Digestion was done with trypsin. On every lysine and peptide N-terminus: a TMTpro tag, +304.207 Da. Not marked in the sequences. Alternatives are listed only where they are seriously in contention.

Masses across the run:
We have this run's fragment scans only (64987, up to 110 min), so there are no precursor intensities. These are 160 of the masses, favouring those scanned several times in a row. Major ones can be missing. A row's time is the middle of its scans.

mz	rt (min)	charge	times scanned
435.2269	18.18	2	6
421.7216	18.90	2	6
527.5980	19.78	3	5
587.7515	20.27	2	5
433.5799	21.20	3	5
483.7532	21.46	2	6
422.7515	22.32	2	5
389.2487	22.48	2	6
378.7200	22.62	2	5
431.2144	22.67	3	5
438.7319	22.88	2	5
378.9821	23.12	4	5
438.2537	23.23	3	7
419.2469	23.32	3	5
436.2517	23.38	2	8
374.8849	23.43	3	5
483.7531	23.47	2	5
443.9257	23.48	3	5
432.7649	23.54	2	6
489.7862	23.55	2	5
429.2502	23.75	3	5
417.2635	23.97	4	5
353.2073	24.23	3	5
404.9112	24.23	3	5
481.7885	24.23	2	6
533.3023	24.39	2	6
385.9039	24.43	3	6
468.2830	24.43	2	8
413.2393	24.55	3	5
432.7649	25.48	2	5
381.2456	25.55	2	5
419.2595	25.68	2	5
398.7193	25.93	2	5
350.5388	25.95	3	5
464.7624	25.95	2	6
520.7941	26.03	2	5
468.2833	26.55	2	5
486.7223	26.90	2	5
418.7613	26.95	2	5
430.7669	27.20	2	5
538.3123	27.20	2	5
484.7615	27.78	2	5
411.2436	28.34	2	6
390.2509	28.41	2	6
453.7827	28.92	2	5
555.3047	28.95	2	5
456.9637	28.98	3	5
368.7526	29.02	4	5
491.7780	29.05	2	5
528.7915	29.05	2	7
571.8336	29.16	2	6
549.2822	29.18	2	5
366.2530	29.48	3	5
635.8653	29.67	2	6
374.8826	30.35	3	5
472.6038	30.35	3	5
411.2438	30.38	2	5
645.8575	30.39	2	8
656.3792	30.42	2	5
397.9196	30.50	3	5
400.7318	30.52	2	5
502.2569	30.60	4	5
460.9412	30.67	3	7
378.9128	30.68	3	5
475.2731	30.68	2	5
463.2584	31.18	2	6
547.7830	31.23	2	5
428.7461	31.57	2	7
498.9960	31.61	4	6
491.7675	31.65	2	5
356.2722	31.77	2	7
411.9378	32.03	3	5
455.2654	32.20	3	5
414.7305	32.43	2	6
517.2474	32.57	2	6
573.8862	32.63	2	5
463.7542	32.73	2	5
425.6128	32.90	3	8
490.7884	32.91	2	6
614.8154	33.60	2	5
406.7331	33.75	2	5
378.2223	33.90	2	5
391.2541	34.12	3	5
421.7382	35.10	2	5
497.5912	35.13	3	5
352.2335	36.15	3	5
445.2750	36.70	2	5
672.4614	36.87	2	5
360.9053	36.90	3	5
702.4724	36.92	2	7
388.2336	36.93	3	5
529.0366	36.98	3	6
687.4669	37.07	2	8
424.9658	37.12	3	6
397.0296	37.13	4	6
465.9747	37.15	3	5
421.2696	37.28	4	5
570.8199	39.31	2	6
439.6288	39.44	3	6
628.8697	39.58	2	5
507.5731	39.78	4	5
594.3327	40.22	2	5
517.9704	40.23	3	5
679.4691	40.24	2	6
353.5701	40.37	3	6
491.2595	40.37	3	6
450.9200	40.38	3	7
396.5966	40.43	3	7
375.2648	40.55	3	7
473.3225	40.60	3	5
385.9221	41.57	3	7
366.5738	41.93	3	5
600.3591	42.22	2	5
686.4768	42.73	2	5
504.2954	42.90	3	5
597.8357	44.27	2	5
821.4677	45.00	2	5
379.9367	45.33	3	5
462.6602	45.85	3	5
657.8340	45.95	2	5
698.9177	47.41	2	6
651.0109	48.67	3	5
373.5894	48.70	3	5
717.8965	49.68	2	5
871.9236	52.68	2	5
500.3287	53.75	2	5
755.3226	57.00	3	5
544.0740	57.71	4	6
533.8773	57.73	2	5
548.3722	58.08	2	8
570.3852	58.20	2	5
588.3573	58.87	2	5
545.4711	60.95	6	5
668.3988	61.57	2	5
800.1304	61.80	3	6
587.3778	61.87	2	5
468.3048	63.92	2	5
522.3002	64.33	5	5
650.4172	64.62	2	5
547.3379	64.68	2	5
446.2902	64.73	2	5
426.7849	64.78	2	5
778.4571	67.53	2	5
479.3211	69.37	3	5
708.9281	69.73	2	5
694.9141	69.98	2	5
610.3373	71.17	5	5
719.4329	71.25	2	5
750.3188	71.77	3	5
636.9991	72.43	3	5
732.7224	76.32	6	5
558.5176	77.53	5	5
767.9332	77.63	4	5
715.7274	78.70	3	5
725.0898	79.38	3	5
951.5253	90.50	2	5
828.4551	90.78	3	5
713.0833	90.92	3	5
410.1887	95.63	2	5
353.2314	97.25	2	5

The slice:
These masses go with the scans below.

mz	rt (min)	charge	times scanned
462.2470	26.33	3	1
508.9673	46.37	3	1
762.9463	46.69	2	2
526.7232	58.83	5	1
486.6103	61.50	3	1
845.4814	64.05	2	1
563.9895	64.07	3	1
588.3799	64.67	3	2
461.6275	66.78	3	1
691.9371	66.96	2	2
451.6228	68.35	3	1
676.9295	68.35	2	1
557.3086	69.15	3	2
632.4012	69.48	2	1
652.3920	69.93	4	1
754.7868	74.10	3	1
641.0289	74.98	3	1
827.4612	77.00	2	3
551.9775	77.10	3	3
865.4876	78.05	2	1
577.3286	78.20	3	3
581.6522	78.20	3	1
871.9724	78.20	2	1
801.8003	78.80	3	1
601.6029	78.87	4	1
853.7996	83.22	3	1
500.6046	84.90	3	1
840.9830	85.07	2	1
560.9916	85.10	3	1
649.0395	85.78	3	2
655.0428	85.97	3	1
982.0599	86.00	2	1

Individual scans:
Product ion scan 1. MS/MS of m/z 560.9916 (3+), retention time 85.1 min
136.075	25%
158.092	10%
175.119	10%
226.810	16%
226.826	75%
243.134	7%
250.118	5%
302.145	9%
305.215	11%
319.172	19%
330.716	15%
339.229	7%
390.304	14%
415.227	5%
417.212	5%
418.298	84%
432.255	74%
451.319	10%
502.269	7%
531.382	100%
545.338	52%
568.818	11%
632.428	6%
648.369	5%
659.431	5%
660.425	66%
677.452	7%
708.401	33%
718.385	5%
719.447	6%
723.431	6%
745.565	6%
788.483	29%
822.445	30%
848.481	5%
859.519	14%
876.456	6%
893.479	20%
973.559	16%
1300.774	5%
Interpretation: ILEQANYILSGR
Probability correct: 99%
Lower-ranked matches: none in contention
Ions assigned: Imm-Y = 136.075, y1-NH3 = 158.092, y1 = 175.119, internal LE = 243.134, y3-NH3 = 302.145, cleaved tag = 305.215, y3 = 319.172, a1 = 390.304, y4-NH3 = 415.227, b1 = 418.298, y4 = 432.255, y9-H2O 2+ = 502.269, b2 = 531.382, y5 = 545.338, a3 = 632.428, b3 = 660.425, y6 = 708.401, b4 = 788.483, y7 = 822.445, b5 = 859.519, y8-NH3 = 876.456, y8 = 893.479, b6 = 973.559

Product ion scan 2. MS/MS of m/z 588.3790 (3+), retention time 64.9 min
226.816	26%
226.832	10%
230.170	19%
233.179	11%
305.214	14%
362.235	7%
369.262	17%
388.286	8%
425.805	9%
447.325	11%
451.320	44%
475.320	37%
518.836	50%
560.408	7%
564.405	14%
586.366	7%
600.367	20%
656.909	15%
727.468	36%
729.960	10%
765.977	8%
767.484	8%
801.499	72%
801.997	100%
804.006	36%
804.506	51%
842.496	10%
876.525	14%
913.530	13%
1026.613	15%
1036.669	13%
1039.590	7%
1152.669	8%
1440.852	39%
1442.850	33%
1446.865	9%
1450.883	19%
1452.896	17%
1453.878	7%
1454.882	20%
Interpretation: KLADYIK
Probability correct: 99%
Lower-ranked matches: none in contention
Ions assigned: cleaved tag = 305.214, b1 2+ = 369.262, b2 2+ = 425.805, y1 = 451.320, b4 2+ = 518.836, y2 = 564.405, b5 2+ = 600.367, b6 2+ = 656.909, y3 = 727.468, y4 = 842.496, y5 = 913.530, y6 = 1026.613, b4 = 1036.669

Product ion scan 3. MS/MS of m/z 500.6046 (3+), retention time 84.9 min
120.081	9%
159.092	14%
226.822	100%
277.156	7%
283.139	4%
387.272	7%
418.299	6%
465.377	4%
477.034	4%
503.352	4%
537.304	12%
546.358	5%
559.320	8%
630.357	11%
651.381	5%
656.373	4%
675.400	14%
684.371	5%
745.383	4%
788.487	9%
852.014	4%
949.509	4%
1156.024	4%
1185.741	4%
Interpretation: MTFWAGDLVR
Probability correct: 99%
Lower-ranked matches: none in contention
Ions assigned: Imm-F = 120.081, Imm-W = 159.092, y3 = 387.272, b2 = 537.304, y5 = 559.320, y6 = 630.357, a3 = 656.373, b3 = 684.371

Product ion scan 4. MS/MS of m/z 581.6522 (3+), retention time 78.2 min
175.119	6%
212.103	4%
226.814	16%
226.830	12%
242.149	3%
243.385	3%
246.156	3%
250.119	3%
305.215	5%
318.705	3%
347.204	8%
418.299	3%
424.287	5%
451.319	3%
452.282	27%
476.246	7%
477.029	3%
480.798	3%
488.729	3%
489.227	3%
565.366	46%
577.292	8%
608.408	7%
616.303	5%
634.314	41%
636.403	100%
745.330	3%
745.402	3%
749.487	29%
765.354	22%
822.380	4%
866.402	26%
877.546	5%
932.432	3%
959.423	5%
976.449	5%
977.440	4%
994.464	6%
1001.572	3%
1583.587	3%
Interpretation: FLALQTMGTETAR
Probability correct: 99%
Lower-ranked matches: none in contention
Ions assigned: y1 = 175.119, internal LQ = 242.149, y2 = 246.156, cleaved tag = 305.215, y3 = 347.204, a1 = 424.287, b1 = 452.282, y4 = 476.246, y9-H2O 2+ = 488.729, y9-H2O 2+ 13C = 489.227, b2 = 565.366, y5 = 577.292, a3 = 608.408, y6-H2O = 616.303, y6 = 634.314, b3 = 636.403, b4 = 749.487, y7 = 765.354, y8 = 866.402, b5 = 877.546, y9-H2O = 976.449, y9-NH3 = 977.440, y9 = 994.464

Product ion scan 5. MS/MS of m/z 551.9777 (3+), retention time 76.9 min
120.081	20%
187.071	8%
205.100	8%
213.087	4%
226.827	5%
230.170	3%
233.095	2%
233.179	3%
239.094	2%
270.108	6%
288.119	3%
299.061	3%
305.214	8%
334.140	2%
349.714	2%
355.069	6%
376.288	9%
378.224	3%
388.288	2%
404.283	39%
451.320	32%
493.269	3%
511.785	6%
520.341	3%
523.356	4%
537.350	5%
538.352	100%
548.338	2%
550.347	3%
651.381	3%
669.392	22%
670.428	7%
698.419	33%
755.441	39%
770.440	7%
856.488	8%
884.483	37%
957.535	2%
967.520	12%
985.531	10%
Interpretation: VFFGETMSK
Probability correct: 99%
Lower-ranked matches: none in contention
Ions assigned: Imm-F = 120.081, internal GE = 187.071, internal TM-CO = 205.100, internal TM = 233.095, internal GET-H2O = 270.108, internal GET = 288.119, cleaved tag = 305.214, internal FGE = 334.140, a1 = 376.288, b1 = 404.283, y1 = 451.320, y2-H2O = 520.341, a2 = 523.356, y2 = 538.352, y3-H2O = 651.381, y3 = 669.392, a3 = 670.428, b3 = 698.419, b4 = 755.441, y4 = 770.440, a5 = 856.488, b5 = 884.483, a6 = 957.535, b6-H2O = 967.520, b6 = 985.531

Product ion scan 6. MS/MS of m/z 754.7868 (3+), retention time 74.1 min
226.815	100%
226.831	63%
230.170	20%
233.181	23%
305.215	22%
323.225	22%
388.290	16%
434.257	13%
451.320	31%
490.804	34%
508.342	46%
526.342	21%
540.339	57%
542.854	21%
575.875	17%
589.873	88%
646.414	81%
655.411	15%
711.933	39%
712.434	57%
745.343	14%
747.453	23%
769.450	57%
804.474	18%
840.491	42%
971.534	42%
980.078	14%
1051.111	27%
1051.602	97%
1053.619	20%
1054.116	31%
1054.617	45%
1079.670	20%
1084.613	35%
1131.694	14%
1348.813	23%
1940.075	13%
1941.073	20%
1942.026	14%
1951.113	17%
Interpretation: ENKVVLMAGGFGK
Probability correct: 99%
Lower-ranked matches: none in contention
Ions assigned: cleaved tag = 305.215, b1 = 434.257, y1 = 451.320, b3 2+ = 490.804, y2 = 508.342, b4 2+ = 540.339, b5 2+ = 589.873, b6 2+ = 646.414, y3 = 655.411, b7 2+ = 711.933, y4 = 712.434, b8 2+ = 747.453, y5 = 769.450, b10 2+ = 804.474, y6 = 840.491, y7 = 971.534, b4 = 1079.670, y8 = 1084.613

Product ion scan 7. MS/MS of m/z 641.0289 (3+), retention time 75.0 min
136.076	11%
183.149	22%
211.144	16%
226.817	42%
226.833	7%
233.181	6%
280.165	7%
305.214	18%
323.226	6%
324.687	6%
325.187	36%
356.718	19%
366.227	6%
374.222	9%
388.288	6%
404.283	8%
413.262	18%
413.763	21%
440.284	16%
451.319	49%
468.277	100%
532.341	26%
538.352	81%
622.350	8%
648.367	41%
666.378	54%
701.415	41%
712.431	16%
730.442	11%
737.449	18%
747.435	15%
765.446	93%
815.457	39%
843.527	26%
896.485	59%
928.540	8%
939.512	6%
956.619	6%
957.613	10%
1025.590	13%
Interpretation: YPTVMPLNYSK
Probability correct: 99%
Lower-ranked matches: none in contention
Ions assigned: Imm-Y = 136.076, internal PL-CO = 183.149, internal PL = 211.144, cleaved tag = 305.214, internal PLN = 325.187, a1 = 440.284, y1 = 451.319, b1 = 468.277, y2 = 538.352, b3-H2O = 648.367, b3 = 666.378, y3 = 701.415, a4 = 737.449, b4-H2O = 747.435, b4 = 765.446, y4 = 815.457, b5 = 896.485, y5 = 928.540, y6 = 1025.590

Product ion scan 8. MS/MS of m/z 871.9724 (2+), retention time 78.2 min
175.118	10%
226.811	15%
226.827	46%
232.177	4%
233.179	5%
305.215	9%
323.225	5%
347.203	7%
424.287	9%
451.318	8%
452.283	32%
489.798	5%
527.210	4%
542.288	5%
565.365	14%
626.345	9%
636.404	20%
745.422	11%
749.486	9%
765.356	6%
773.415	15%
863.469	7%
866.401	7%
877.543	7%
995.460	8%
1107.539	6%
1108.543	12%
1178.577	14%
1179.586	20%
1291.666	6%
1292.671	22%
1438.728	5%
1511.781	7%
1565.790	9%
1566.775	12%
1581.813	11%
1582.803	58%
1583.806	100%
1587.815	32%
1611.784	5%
Same neutral mass as scan 4, in a different charge state and at about the same time. The peaks in common include that scan's b2, b3, b4, b5, y1, y3, y7 and y8.
Interpretation: FLALQTMGTETAR
Probability correct: 99%
Lower-ranked matches: none in contention
Ions assigned: y1 = 175.118, cleaved tag = 305.215, y3 = 347.203, a1 = 424.287, b1 = 452.283, b2 = 565.365, b3 = 636.404, b4 = 749.486, y7 = 765.356, precursor-NH3 2+ = 863.469, y8 = 866.401, b5 = 877.543, y10 = 1107.539, y11 = 1178.577, y11 13C = 1179.586, y12 = 1291.666

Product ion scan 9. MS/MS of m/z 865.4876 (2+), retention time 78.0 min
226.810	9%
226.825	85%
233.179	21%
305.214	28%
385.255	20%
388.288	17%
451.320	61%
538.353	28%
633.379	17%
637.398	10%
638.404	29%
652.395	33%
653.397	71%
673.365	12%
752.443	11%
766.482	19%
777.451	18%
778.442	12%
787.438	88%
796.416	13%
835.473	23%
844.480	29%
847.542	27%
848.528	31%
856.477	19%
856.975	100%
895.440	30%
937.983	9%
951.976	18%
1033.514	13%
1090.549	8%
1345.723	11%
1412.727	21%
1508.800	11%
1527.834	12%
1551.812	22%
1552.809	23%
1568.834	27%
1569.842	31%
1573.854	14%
Interpretation: TFNEFFVRPLR
Probability correct: 90%
Lower-ranked matches: none in contention
Ions assigned: cleaved tag = 305.214, y3 = 385.255, b8 2+ = 673.365, b10 2+ = 778.442, b4 = 796.416, precursor-H2O 2+ = 856.477, precursor-NH3 2+ = 856.975, b6 = 1090.549, b8 = 1345.723

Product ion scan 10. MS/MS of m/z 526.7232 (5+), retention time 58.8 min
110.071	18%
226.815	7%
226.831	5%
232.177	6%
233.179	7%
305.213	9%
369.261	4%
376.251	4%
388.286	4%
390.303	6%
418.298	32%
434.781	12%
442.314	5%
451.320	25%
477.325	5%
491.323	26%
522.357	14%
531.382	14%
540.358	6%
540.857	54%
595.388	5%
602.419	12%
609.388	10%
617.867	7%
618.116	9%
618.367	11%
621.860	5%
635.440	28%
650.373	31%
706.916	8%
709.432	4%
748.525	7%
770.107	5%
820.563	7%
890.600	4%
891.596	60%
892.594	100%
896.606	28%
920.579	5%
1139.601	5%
Interpretation: KMLVHLGEDDKK
Probability correct: 99%
Lower-ranked matches: none in contention
Ions assigned: Imm-H = 110.071, cleaved tag = 305.213, b1 2+ = 369.261, b2 2+ = 434.781, y2 2+ = 442.314, y1 = 451.320, b3 2+ = 491.323, b4 2+ = 540.857, b5 2+ = 609.388, y5 2+ = 621.860, y6 2+ = 650.373, y7 2+ = 706.916

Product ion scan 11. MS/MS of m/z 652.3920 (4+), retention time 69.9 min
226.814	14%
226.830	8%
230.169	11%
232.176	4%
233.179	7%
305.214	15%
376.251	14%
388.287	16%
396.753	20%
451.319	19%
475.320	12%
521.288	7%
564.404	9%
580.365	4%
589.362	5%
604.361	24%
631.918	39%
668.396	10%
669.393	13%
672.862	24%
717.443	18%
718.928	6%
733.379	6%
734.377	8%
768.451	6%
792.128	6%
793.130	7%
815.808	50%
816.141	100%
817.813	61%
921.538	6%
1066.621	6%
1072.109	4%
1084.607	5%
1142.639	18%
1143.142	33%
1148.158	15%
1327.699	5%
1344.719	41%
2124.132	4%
Interpretation: AVELLKPYYEANKR
Probability correct: 99%
Lower-ranked matches: none in contention
Ions assigned: cleaved tag = 305.214, b1 = 376.251, y4 2+ = 396.753, b2 = 475.320, b3 = 604.361, b6 2+ = 631.918, y11 3+ = 668.396, y8 2+ = 672.862, b4 = 717.443, y5 = 921.538, y12 2+ = 1066.621, y6 = 1084.607, y8-NH3 = 1327.699, y8 = 1344.719

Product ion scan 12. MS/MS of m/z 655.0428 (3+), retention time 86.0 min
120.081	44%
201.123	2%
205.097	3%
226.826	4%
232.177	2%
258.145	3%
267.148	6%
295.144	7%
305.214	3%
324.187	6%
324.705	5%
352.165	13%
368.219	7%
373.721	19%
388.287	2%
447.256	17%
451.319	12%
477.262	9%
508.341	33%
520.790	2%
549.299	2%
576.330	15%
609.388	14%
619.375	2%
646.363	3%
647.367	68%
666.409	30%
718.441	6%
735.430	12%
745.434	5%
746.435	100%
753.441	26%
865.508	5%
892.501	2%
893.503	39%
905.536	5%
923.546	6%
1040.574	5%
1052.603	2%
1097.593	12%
Interpretation: GDVAVFFGLSGTGK
Probability correct: 99%
Lower-ranked matches: none in contention
Ions assigned: Imm-F = 120.081, internal LS = 201.123, internal FG = 205.097, internal GLS = 258.145, internal FF-CO = 267.148, internal FF = 295.144, cleaved tag = 305.214, y4-H2O 2+ = 324.705, internal FFG = 352.165, y5-H2O 2+ = 368.219, y1 = 451.319, b2 = 477.262, y2 = 508.341, b3 = 576.330, y3 = 609.388, a4 = 619.375, b4 = 647.367, y4 = 666.409, a5 = 718.441, y5-H2O = 735.430, b5 = 746.435, y5 = 753.441, a6 = 865.508, b6 = 893.503, y7-H2O = 905.536, y7 = 923.546, b7 = 1040.574, y8-H2O = 1052.603, b8 = 1097.593

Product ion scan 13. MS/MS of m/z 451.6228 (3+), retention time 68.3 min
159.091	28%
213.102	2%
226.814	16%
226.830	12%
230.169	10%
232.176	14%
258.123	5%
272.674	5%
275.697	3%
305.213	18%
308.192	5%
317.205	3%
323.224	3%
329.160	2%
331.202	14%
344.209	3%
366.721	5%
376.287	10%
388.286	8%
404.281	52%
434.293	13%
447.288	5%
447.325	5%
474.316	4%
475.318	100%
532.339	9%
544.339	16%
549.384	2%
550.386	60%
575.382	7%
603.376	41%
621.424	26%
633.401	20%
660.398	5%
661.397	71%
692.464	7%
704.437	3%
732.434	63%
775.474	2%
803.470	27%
Interpretation: VAWAAVK
Probability correct: 95%
Lower-ranked matches: none in contention
Ions assigned: Imm-W = 159.091, internal AW = 258.123, y2 2+ = 275.697, cleaved tag = 305.213, internal AWA = 329.160, a1 = 376.287, b1 = 404.281, y1-NH3 = 434.293, a2 = 447.325, b2 = 475.318, y2 = 550.386, y3 = 621.424, a3 = 633.401, b3 = 661.397, y4 = 692.464, a4 = 704.437, b4 = 732.434, a5 = 775.474, b5 = 803.470

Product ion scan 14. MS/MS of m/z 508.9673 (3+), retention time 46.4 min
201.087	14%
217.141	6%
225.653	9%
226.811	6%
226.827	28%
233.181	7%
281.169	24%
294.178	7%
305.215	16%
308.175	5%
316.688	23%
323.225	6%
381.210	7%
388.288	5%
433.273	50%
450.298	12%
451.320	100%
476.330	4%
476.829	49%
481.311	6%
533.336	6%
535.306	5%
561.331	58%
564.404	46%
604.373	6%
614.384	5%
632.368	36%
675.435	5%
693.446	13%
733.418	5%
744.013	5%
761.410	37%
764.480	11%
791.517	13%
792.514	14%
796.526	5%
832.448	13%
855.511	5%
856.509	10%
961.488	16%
Interpretation: QQAEAELK
Probability correct: 99%
Lower-ranked matches: none in contention
Ions assigned: internal AE = 201.087, cleaved tag = 305.215, b1 = 433.273, y1 = 451.320, a2 = 533.336, b2 = 561.331, y2 = 564.404, a3 = 604.373, b3 = 632.368, y3-H2O = 675.435, y3 = 693.446, a4 = 733.418, b4 = 761.410, y4 = 764.480, b5 = 832.448, b6 = 961.488

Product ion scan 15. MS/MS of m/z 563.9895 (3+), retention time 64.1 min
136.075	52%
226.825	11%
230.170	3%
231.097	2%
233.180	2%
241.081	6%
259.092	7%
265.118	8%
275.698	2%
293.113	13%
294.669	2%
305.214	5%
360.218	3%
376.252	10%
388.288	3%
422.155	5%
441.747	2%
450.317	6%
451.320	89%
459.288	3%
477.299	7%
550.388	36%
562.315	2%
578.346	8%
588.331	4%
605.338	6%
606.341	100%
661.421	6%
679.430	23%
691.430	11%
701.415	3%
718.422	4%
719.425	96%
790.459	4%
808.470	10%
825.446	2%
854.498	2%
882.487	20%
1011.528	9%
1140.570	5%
Interpretation: ATEIYEEVK
Probability correct: 99%
Lower-ranked matches: none in contention
Ions assigned: Imm-Y = 136.075, internal TE = 231.097, internal EE-H2O = 241.081, internal EE = 259.092, internal YE-CO = 265.118, y2 2+ = 275.698, internal YE = 293.113, cleaved tag = 305.214, b1 = 376.252, internal YEE = 422.155, y1 = 451.320, b2-H2O = 459.288, b2 = 477.299, y2 = 550.388, a3 = 578.346, b3-H2O = 588.331, b3 = 606.341, y3-H2O = 661.421, y3 = 679.430, a4 = 691.430, b4-H2O = 701.415, b4 = 719.425, y4-H2O = 790.459, y4 = 808.470, a5 = 854.498, b5 = 882.487, b6 = 1011.528, b7 = 1140.570

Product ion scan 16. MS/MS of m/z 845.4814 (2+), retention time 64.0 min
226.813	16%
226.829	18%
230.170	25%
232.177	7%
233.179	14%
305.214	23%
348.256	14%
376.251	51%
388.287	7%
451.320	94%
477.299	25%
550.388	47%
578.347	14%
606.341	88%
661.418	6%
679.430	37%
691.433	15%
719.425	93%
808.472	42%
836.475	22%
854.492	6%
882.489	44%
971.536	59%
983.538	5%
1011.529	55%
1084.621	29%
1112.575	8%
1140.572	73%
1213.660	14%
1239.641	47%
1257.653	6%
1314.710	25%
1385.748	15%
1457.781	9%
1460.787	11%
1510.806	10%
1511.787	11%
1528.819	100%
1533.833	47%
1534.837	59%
The same neutral mass as scan 15, in a different charge state and at about the same time. Recurring here: that scan's b4, b5, b6, b7, y1, y2, y3 and y4.
Interpretation: ATEIYEEVK
Probability correct: 99%
Lower-ranked matches: none in contention
Ions assigned: cleaved tag = 305.214, a1 = 348.256, b1 = 376.251, y1 = 451.320, b2 = 477.299, y2 = 550.388, a3 = 578.347, b3 = 606.341, y3-H2O = 661.418, y3 = 679.430, a4 = 691.433, b4 = 719.425, y4 = 808.472, precursor-H2O 2+ = 836.475, a5 = 854.492, b5 = 882.489, y5 = 971.536, a6 = 983.538, b6 = 1011.529, y6 = 1084.621, a7 = 1112.575, b7 = 1140.572, y7 = 1213.660, b8 = 1239.641, y8 = 1314.710

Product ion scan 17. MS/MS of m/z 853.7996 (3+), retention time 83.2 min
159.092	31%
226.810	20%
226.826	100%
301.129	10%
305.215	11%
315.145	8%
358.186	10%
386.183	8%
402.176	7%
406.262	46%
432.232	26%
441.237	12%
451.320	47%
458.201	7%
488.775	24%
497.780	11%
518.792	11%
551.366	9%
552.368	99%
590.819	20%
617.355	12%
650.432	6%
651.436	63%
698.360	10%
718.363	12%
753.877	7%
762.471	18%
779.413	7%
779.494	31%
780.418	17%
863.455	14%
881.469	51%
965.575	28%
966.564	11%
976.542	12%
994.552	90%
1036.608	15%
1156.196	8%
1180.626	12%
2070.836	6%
Interpretation: TPGGYTIWNTGAAWQVTK
Probability correct: 99%
Lower-ranked matches: none in contention
Ions assigned: Imm-W = 159.092, internal WN = 301.129, cleaved tag = 305.215, internal WQ = 315.145, internal AWQ = 386.183, internal WNT = 402.176, b1 = 406.262, y1 = 451.320, y2 = 552.368, b4 = 617.355, y3 = 651.436, y4-NH3 = 762.471, y4 = 779.494, b5 = 780.418, b6-H2O = 863.455, b6 = 881.469, y5 = 965.575, b7-H2O = 976.542, b7 = 994.552, y6 = 1036.608, b8 = 1180.626

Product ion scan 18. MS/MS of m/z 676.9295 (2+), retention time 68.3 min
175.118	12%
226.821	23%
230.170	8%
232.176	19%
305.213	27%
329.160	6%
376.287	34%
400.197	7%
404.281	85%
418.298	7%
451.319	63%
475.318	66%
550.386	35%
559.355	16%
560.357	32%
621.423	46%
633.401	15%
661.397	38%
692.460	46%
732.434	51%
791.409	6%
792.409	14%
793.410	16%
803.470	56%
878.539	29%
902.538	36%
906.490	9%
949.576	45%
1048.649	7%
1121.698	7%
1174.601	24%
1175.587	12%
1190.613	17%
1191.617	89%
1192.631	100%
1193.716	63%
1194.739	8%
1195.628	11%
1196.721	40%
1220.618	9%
The same neutral mass as scan 13, in a different charge state and at about the same time. Shared peaks include that scan's b1, b2, b3, b4, b5, y2, y3 and y4.
Interpretation: VAWAAVK
Probability correct: 99%
Lower-ranked matches: none in contention
Ions assigned: cleaved tag = 305.213, internal AWA = 329.160, a1 = 376.287, internal AWAA = 400.197, b1 = 404.281, y1 = 451.319, b2 = 475.318, y2 = 550.386, y3 = 621.423, a3 = 633.401, b3 = 661.397, y4 = 692.460, b4 = 732.434, b5 = 803.470, y5 = 878.539, b6 = 902.538, y6 = 949.576

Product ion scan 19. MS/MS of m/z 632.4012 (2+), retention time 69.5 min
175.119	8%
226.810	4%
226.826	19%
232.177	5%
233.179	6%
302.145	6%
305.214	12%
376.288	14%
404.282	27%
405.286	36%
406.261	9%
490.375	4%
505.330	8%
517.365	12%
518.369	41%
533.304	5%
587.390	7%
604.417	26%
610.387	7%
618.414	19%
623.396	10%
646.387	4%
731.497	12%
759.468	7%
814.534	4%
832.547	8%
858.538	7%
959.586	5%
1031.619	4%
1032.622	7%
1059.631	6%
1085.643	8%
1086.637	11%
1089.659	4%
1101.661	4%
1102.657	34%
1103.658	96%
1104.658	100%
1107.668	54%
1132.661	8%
Interpretation: TVLITLGSR
Probability correct: 99%
Lower-ranked matches: none in contention
Ions assigned: y1 = 175.119, y3-NH3 = 302.145, cleaved tag = 305.214, b1 = 406.261, b2 = 505.330, y5 = 533.304, b3 = 618.414, precursor-H2O 2+ = 623.396, y6 = 646.387, b4 = 731.497, y7 = 759.468, b5-H2O = 814.534, b5 = 832.547, y8 = 858.538

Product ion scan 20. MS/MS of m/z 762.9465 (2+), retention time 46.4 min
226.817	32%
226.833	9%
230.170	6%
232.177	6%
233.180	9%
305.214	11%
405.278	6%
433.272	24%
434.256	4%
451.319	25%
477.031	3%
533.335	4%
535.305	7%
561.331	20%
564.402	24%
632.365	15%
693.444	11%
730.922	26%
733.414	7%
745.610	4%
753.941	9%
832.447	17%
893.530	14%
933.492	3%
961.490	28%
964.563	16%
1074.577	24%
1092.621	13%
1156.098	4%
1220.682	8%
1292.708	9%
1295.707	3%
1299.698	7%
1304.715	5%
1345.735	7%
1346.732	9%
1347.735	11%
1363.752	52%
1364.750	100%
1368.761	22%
The same neutral mass as scan 14, in a different charge state and at about the same time. The peaks in common include scan 14's b1, b2, b3, b5, b6, y1, y2 and y3.
Interpretation: QQAEAELK
Probability correct: 99%
Lower-ranked matches: none in contention
Ions assigned: cleaved tag = 305.214, a1 = 405.278, b1 = 433.272, y1 = 451.319, a2 = 533.335, b2 = 561.331, y2 = 564.402, b3 = 632.365, y3 = 693.444, precursor-H2O 2+ = 753.941, b5 = 832.447, y5 = 893.530, a6 = 933.492, b6 = 961.490, y6 = 964.563, b7 = 1074.577, y7 = 1092.621

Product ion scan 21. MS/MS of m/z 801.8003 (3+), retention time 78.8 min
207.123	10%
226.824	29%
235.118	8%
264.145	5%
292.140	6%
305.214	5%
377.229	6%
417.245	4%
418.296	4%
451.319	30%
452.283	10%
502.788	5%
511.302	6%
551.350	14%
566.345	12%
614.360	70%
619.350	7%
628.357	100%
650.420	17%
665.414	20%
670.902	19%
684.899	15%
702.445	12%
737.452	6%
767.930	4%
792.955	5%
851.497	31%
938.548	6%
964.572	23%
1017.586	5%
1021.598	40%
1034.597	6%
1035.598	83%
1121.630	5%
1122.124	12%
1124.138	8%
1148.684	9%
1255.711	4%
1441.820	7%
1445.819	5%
Interpretation: FVVSNIGPHLPSSVVDK
Probability correct: 99%
Lower-ranked matches: none in contention
Ions assigned: internal PH-CO = 207.123, internal PH = 235.118, internal GPH = 292.140, cleaved tag = 305.214, y1 = 451.319, b1 = 452.283, b2 = 551.350, y2 = 566.345, b9-H2O 2+ = 619.350, b9 2+ = 628.357, b3 = 650.420, y3 = 665.414, b10 2+ = 684.899, b4 = 737.452, b12-H2O 2+ = 767.930, b5 = 851.497, y6 = 938.548, b6 = 964.572, y7-H2O = 1017.586, b7 = 1021.598, y7 = 1035.598, y8 = 1148.684, b9 = 1255.711

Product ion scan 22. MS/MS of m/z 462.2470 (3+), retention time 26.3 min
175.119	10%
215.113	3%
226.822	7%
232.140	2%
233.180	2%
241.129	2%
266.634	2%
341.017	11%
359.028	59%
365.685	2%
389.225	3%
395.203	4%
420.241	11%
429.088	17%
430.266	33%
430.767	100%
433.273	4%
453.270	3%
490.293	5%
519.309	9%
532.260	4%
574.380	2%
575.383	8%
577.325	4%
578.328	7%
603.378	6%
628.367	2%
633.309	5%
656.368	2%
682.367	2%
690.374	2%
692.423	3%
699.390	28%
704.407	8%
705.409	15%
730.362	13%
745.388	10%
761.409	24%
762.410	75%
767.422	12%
Interpretation: QYGVTWNGR
Probability correct: 80%
Lower-ranked matches: something unlisted (confidence 20%)
Ions assigned: y1 = 175.119, y2-NH3 = 215.113, y2 = 232.140, y4 2+ = 266.634, y7 2+ = 395.203, b1 = 433.273, y4 = 532.260, b2-H2O = 578.328, y5 = 633.309

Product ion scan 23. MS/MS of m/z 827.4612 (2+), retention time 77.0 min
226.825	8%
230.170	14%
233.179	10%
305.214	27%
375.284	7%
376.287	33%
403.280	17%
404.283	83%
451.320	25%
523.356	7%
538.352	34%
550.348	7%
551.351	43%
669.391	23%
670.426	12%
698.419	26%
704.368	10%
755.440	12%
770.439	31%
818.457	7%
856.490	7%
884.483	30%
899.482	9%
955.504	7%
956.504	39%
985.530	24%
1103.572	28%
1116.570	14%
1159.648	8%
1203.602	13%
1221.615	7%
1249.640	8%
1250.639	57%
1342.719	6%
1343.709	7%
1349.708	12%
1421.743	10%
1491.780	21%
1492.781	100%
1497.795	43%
Same neutral mass as scan 5, in a different charge state and at about the same time. Shared peaks include that scan's b3, b4, b5, b6, y1, y2, y3 and y4.
Interpretation: VFFGETMSK
Probability correct: 99%
Lower-ranked matches: none in contention
Ions assigned: cleaved tag = 305.214, a1 = 376.287, b1 = 404.283, y1 = 451.320, a2 = 523.356, y2 = 538.352, b2 = 551.351, y3 = 669.391, a3 = 670.426, b3 = 698.419, b4 = 755.440, y4 = 770.439, precursor-H2O 2+ = 818.457, a5 = 856.490, b5 = 884.483, y5 = 899.482, y6 = 956.504, b6 = 985.530, y7 = 1103.572, b7 = 1116.570, b8 = 1203.602, y8 = 1250.639

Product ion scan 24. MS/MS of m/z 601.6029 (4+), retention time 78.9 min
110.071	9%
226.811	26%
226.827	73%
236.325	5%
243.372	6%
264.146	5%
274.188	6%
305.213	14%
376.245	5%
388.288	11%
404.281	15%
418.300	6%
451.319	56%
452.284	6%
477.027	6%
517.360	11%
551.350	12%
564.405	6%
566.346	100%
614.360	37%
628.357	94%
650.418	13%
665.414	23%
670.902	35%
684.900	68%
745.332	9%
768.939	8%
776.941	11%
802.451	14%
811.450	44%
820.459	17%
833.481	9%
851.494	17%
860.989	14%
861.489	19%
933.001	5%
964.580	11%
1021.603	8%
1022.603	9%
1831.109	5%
Same neutral mass as scan 21, at another charge and at about the same time. Recurring here: scan 21's b5, b6, b7, b9 2+, b10 2+, y1, y2 and y3.
Interpretation: FVVSNIGPHLPSSVVDK
Probability correct: 99%
Lower-ranked matches: none in contention
Ions assigned: Imm-H = 110.071, cleaved tag = 305.213, y1 = 451.319, b1 = 452.284, b2 = 551.350, y2 = 566.346, b9 2+ = 628.357, b3 = 650.418, y3 = 665.414, b10 2+ = 684.900, b12 2+ = 776.941, b13-H2O 2+ = 811.450, b13 2+ = 820.459, b5-H2O = 833.481, b5 = 851.494, b14-H2O 2+ = 860.989, b14-H2O 2+ 13C = 861.489, b6 = 964.580, b7 = 1021.603, b7 13C = 1022.603

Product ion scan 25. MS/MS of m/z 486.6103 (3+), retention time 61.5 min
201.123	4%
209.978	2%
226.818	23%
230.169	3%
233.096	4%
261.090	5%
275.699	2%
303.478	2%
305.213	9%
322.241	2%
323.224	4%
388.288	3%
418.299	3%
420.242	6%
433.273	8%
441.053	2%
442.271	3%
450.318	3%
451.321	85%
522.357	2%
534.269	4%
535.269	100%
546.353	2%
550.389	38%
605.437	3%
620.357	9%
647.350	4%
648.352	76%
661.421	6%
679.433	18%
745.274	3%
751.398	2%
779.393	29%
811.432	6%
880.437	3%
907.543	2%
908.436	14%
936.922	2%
Interpretation: DDIMEVK
Probability correct: 98%
Lower-ranked matches: none in contention
Ions assigned: internal ME-CO = 233.096, internal ME = 261.090, y2 2+ = 275.699, cleaved tag = 305.213, b1 = 420.242, y1 = 451.321, b2 = 535.269, y2 = 550.389, a3 = 620.357, b3 = 648.352, y3-H2O = 661.421, y3 = 679.433, a4 = 751.398, b4 = 779.393, a5 = 880.437, b5 = 908.436

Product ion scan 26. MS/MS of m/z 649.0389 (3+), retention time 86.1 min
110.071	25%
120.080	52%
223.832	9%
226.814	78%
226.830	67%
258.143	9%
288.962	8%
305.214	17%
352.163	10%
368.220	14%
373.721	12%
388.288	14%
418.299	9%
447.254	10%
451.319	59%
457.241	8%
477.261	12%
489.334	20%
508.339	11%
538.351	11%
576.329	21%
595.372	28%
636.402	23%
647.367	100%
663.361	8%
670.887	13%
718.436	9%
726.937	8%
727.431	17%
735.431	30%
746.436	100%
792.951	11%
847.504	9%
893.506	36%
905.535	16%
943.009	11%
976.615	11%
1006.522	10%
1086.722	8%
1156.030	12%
Interpretation: GDVAVFFGLSGT[-18.0106]GK
Probability correct: 50%
Lower-ranked matches: GDVAVFFGLS[-18.0106]GTGK (confidence 40%)
Ions assigned under the best match: Imm-F = 120.080, internal GLS = 258.143, cleaved tag = 305.214, internal FFG = 352.163, y5 2+ = 368.220, y1 = 451.319, b2 = 477.261, y2 = 508.339, b3 = 576.329, b4 = 647.367, a5 = 718.436, y5 = 735.431, b5 = 746.436, b6 = 893.506, y7 = 905.535

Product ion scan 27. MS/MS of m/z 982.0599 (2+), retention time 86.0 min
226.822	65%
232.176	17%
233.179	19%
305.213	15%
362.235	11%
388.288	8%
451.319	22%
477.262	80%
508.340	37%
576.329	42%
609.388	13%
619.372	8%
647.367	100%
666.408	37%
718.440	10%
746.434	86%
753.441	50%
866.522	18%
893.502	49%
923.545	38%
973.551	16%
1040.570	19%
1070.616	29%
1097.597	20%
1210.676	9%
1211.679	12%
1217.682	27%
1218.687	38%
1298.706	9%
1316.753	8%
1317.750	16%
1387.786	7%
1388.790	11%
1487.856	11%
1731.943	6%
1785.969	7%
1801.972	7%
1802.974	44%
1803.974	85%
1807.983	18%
Same neutral mass as scan 12, in a different charge state and at about the same time. Shared peaks include that scan's b7, b8, y1, y2, y3, y4, y5 and y7.
Interpretation: GDVAVFFGLSGTGK
Probability correct: 99%
Lower-ranked matches: none in contention
Ions assigned: cleaved tag = 305.213, b1 = 362.235, y1 = 451.319, b2 = 477.262, y2 = 508.340, b3 = 576.329, y3 = 609.388, a4 = 619.372, b4 = 647.367, y4 = 666.408, a5 = 718.440, b5 = 746.434, y5 = 753.441, y6 = 866.522, b6 = 893.502, y7 = 923.545, precursor-NH3 2+ = 973.551, b7 = 1040.570, y8 = 1070.616, b8 = 1097.597, b9 = 1210.676, b9 13C = 1211.679, y9 = 1217.682, y9 13C = 1218.687, y10 = 1316.753, y11 = 1387.786, y11 13C = 1388.790

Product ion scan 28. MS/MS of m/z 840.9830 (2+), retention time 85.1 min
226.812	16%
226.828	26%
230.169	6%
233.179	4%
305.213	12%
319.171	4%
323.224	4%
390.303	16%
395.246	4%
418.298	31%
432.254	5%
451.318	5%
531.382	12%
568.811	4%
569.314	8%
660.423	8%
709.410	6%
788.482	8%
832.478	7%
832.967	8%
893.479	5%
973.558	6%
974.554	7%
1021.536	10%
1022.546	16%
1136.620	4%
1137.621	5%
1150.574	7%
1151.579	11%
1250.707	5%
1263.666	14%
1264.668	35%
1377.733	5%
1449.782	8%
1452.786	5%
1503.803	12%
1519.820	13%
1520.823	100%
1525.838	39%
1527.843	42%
Same neutral mass as scan 1, at another charge and at about the same time. Shared peaks include scan 1's b1, b2, b3, b4, b6, y3, y4 and y8.
Interpretation: ILEQANYILSGR
Probability correct: 99%
Lower-ranked matches: none in contention
Ions assigned: cleaved tag = 305.213, y3 = 319.171, a1 = 390.303, b1 = 418.298, y4 = 432.254, b2 = 531.382, b3 = 660.423, b4 = 788.482, y8 = 893.479, b6 = 973.558, b6 13C = 974.554, y9 = 1021.536, b7 = 1136.620, b7 13C = 1137.621, y10 = 1150.574, y11 = 1263.666

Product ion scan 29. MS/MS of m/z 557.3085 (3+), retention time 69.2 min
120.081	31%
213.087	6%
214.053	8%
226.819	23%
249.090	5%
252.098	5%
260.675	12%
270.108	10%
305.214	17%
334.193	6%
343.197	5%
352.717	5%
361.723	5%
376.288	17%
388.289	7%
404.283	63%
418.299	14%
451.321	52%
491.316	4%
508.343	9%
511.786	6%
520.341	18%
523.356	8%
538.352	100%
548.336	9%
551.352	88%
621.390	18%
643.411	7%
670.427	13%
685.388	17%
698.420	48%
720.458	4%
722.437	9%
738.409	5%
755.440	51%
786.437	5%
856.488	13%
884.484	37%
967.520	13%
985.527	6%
Relative to scan 5, this peptide measures about 15.99 Da heavier. Recurring here: scan 5's b1, b3, b4, b5, b6, y1 and y2. Moved by the same mass: scan 5's y3 to 685.388, y4 to 786.437.
Interpretation: VFFGETM[+15.9949]SK
Probability correct: 99%
Lower-ranked matches: none in contention
Ions assigned: Imm-F = 120.081, internal TM[+15.9949] = 249.090, y2-H2O 2+ = 260.675, cleaved tag = 305.214, y3-H2O 2+ = 334.193, y3 2+ = 343.197, a1 = 376.288, b1 = 404.283, y1 = 451.321, y2-H2O = 520.341, a2 = 523.356, y2 = 538.352, b2 = 551.352, y3-CH4SO = 621.390, a3 = 670.427, y3 = 685.388, b3 = 698.420, y4-CH4SO = 722.437, b4 = 755.440, y4 = 786.437, a5 = 856.488, b5 = 884.484, b6-H2O = 967.520, b6 = 985.527

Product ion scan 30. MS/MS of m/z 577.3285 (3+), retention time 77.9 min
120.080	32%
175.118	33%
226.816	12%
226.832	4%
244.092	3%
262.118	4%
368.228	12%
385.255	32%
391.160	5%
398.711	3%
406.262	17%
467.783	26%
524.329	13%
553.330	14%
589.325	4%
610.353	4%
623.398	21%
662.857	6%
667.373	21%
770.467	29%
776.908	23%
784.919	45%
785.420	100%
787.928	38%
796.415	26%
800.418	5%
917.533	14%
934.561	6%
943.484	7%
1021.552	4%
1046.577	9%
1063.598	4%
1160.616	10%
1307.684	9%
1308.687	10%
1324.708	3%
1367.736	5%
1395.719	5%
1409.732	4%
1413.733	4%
Interpretation: TFNEFFVRPLR
Probability correct: 99%
Lower-ranked matches: none in contention
Ions assigned: Imm-F = 120.080, y1 = 175.118, internal NE = 244.092, internal FN = 262.118, y3-NH3 = 368.228, y3 = 385.255, internal FNE = 391.160, b1 = 406.262, y7 2+ = 467.783, y4-NH3 = 524.329, b2 = 553.330, y9 2+ = 589.325, y5-NH3 = 623.398, y10 2+ = 662.857, b3 = 667.373, y6-NH3 = 770.467, b4 = 796.415, y7-NH3 = 917.533, y7 = 934.561, b5 = 943.484, y8-NH3 = 1046.577, y8 = 1063.598, y9-NH3 = 1160.616, y10-NH3 = 1307.684, y10-NH3 13C = 1308.687, y10 = 1324.708

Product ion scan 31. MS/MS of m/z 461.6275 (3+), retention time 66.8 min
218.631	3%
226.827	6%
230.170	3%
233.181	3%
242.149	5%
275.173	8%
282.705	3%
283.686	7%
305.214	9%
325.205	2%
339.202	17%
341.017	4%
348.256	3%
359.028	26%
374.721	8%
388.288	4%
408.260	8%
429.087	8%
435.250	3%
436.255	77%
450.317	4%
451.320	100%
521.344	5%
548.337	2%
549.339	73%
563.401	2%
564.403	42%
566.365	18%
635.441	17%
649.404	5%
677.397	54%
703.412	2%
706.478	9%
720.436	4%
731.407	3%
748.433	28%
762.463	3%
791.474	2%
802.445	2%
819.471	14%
Interpretation: MLQAAIK
Probability correct: 99%
Lower-ranked matches: none in contention
Ions assigned: internal LQ = 242.149, y2 2+ = 282.705, cleaved tag = 305.214, a1 = 408.260, b1 = 436.255, y1 = 451.320, a2 = 521.344, b2 = 549.339, y2 = 564.403, y3 = 635.441, a3 = 649.404, b3 = 677.397, y4 = 706.478, a4 = 720.436, b4-NH3 = 731.407, b4 = 748.433, a5 = 791.474, b5-NH3 = 802.445, b5 = 819.471

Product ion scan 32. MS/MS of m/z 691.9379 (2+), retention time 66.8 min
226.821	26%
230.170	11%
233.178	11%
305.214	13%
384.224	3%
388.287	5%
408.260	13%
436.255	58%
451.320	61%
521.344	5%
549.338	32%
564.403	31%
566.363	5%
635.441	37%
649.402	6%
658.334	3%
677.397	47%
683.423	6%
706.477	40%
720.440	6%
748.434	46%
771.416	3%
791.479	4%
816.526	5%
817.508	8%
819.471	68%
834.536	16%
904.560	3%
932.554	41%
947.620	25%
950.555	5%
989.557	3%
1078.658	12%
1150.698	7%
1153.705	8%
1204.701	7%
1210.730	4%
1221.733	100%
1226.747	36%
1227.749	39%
The same neutral mass as scan 31, in a different charge state and at about the same time. Recurring here: that scan's b2, b3, b4, b5, y1, y2, y3 and y4.
Interpretation: MLQAAIK
Probability correct: 99%
Lower-ranked matches: none in contention
Ions assigned: cleaved tag = 305.214, internal LQAA = 384.224, a1 = 408.260, b1 = 436.255, y1 = 451.320, a2 = 521.344, b2 = 549.338, y2 = 564.403, y3 = 635.441, a3 = 649.402, b3 = 677.397, precursor-NH3 2+ = 683.423, y4 = 706.477, a4 = 720.440, b4 = 748.434, a5 = 791.479, y5-NH3 = 817.508, b5 = 819.471, y5 = 834.536, a6 = 904.560, b6 = 932.554, y6 = 947.620

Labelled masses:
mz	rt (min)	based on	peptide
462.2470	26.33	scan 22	QYGVTWNGR (uncertain)
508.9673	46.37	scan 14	QQAEAELK
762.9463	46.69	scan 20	QQAEAELK
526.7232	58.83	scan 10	KMLVHLGEDDKK
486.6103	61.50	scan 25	DDIMEVK
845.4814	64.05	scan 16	ATEIYEEVK
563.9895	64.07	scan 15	ATEIYEEVK
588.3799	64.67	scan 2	KLADYIK
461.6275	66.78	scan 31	MLQAAIK
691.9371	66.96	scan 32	MLQAAIK
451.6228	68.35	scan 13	VAWAAVK
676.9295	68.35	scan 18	VAWAAVK
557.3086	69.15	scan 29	VFFGETM[+15.9949]SK
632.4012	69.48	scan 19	TVLITLGSR
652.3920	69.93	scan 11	AVELLKPYYEANKR
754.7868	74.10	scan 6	ENKVVLMAGGFGK
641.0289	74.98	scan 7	YPTVMPLNYSK
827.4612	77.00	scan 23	VFFGETMSK
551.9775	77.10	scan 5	VFFGETMSK
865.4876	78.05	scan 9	TFNEFFVRPLR
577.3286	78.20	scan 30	TFNEFFVRPLR
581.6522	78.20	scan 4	FLALQTMGTETAR
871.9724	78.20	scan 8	FLALQTMGTETAR
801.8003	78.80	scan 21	FVVSNIGPHLPSSVVDK
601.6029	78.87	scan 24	FVVSNIGPHLPSSVVDK
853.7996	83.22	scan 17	TPGGYTIWNTGAAWQVTK
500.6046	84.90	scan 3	MTFWAGDLVR
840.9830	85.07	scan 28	ILEQANYILSGR
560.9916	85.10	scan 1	ILEQANYILSGR
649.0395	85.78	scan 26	GDVAVFFGLSGT[-18.0106]GK (site uncertain)
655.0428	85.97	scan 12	GDVAVFFGLSGTGK
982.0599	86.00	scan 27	GDVAVFFGLSGTGK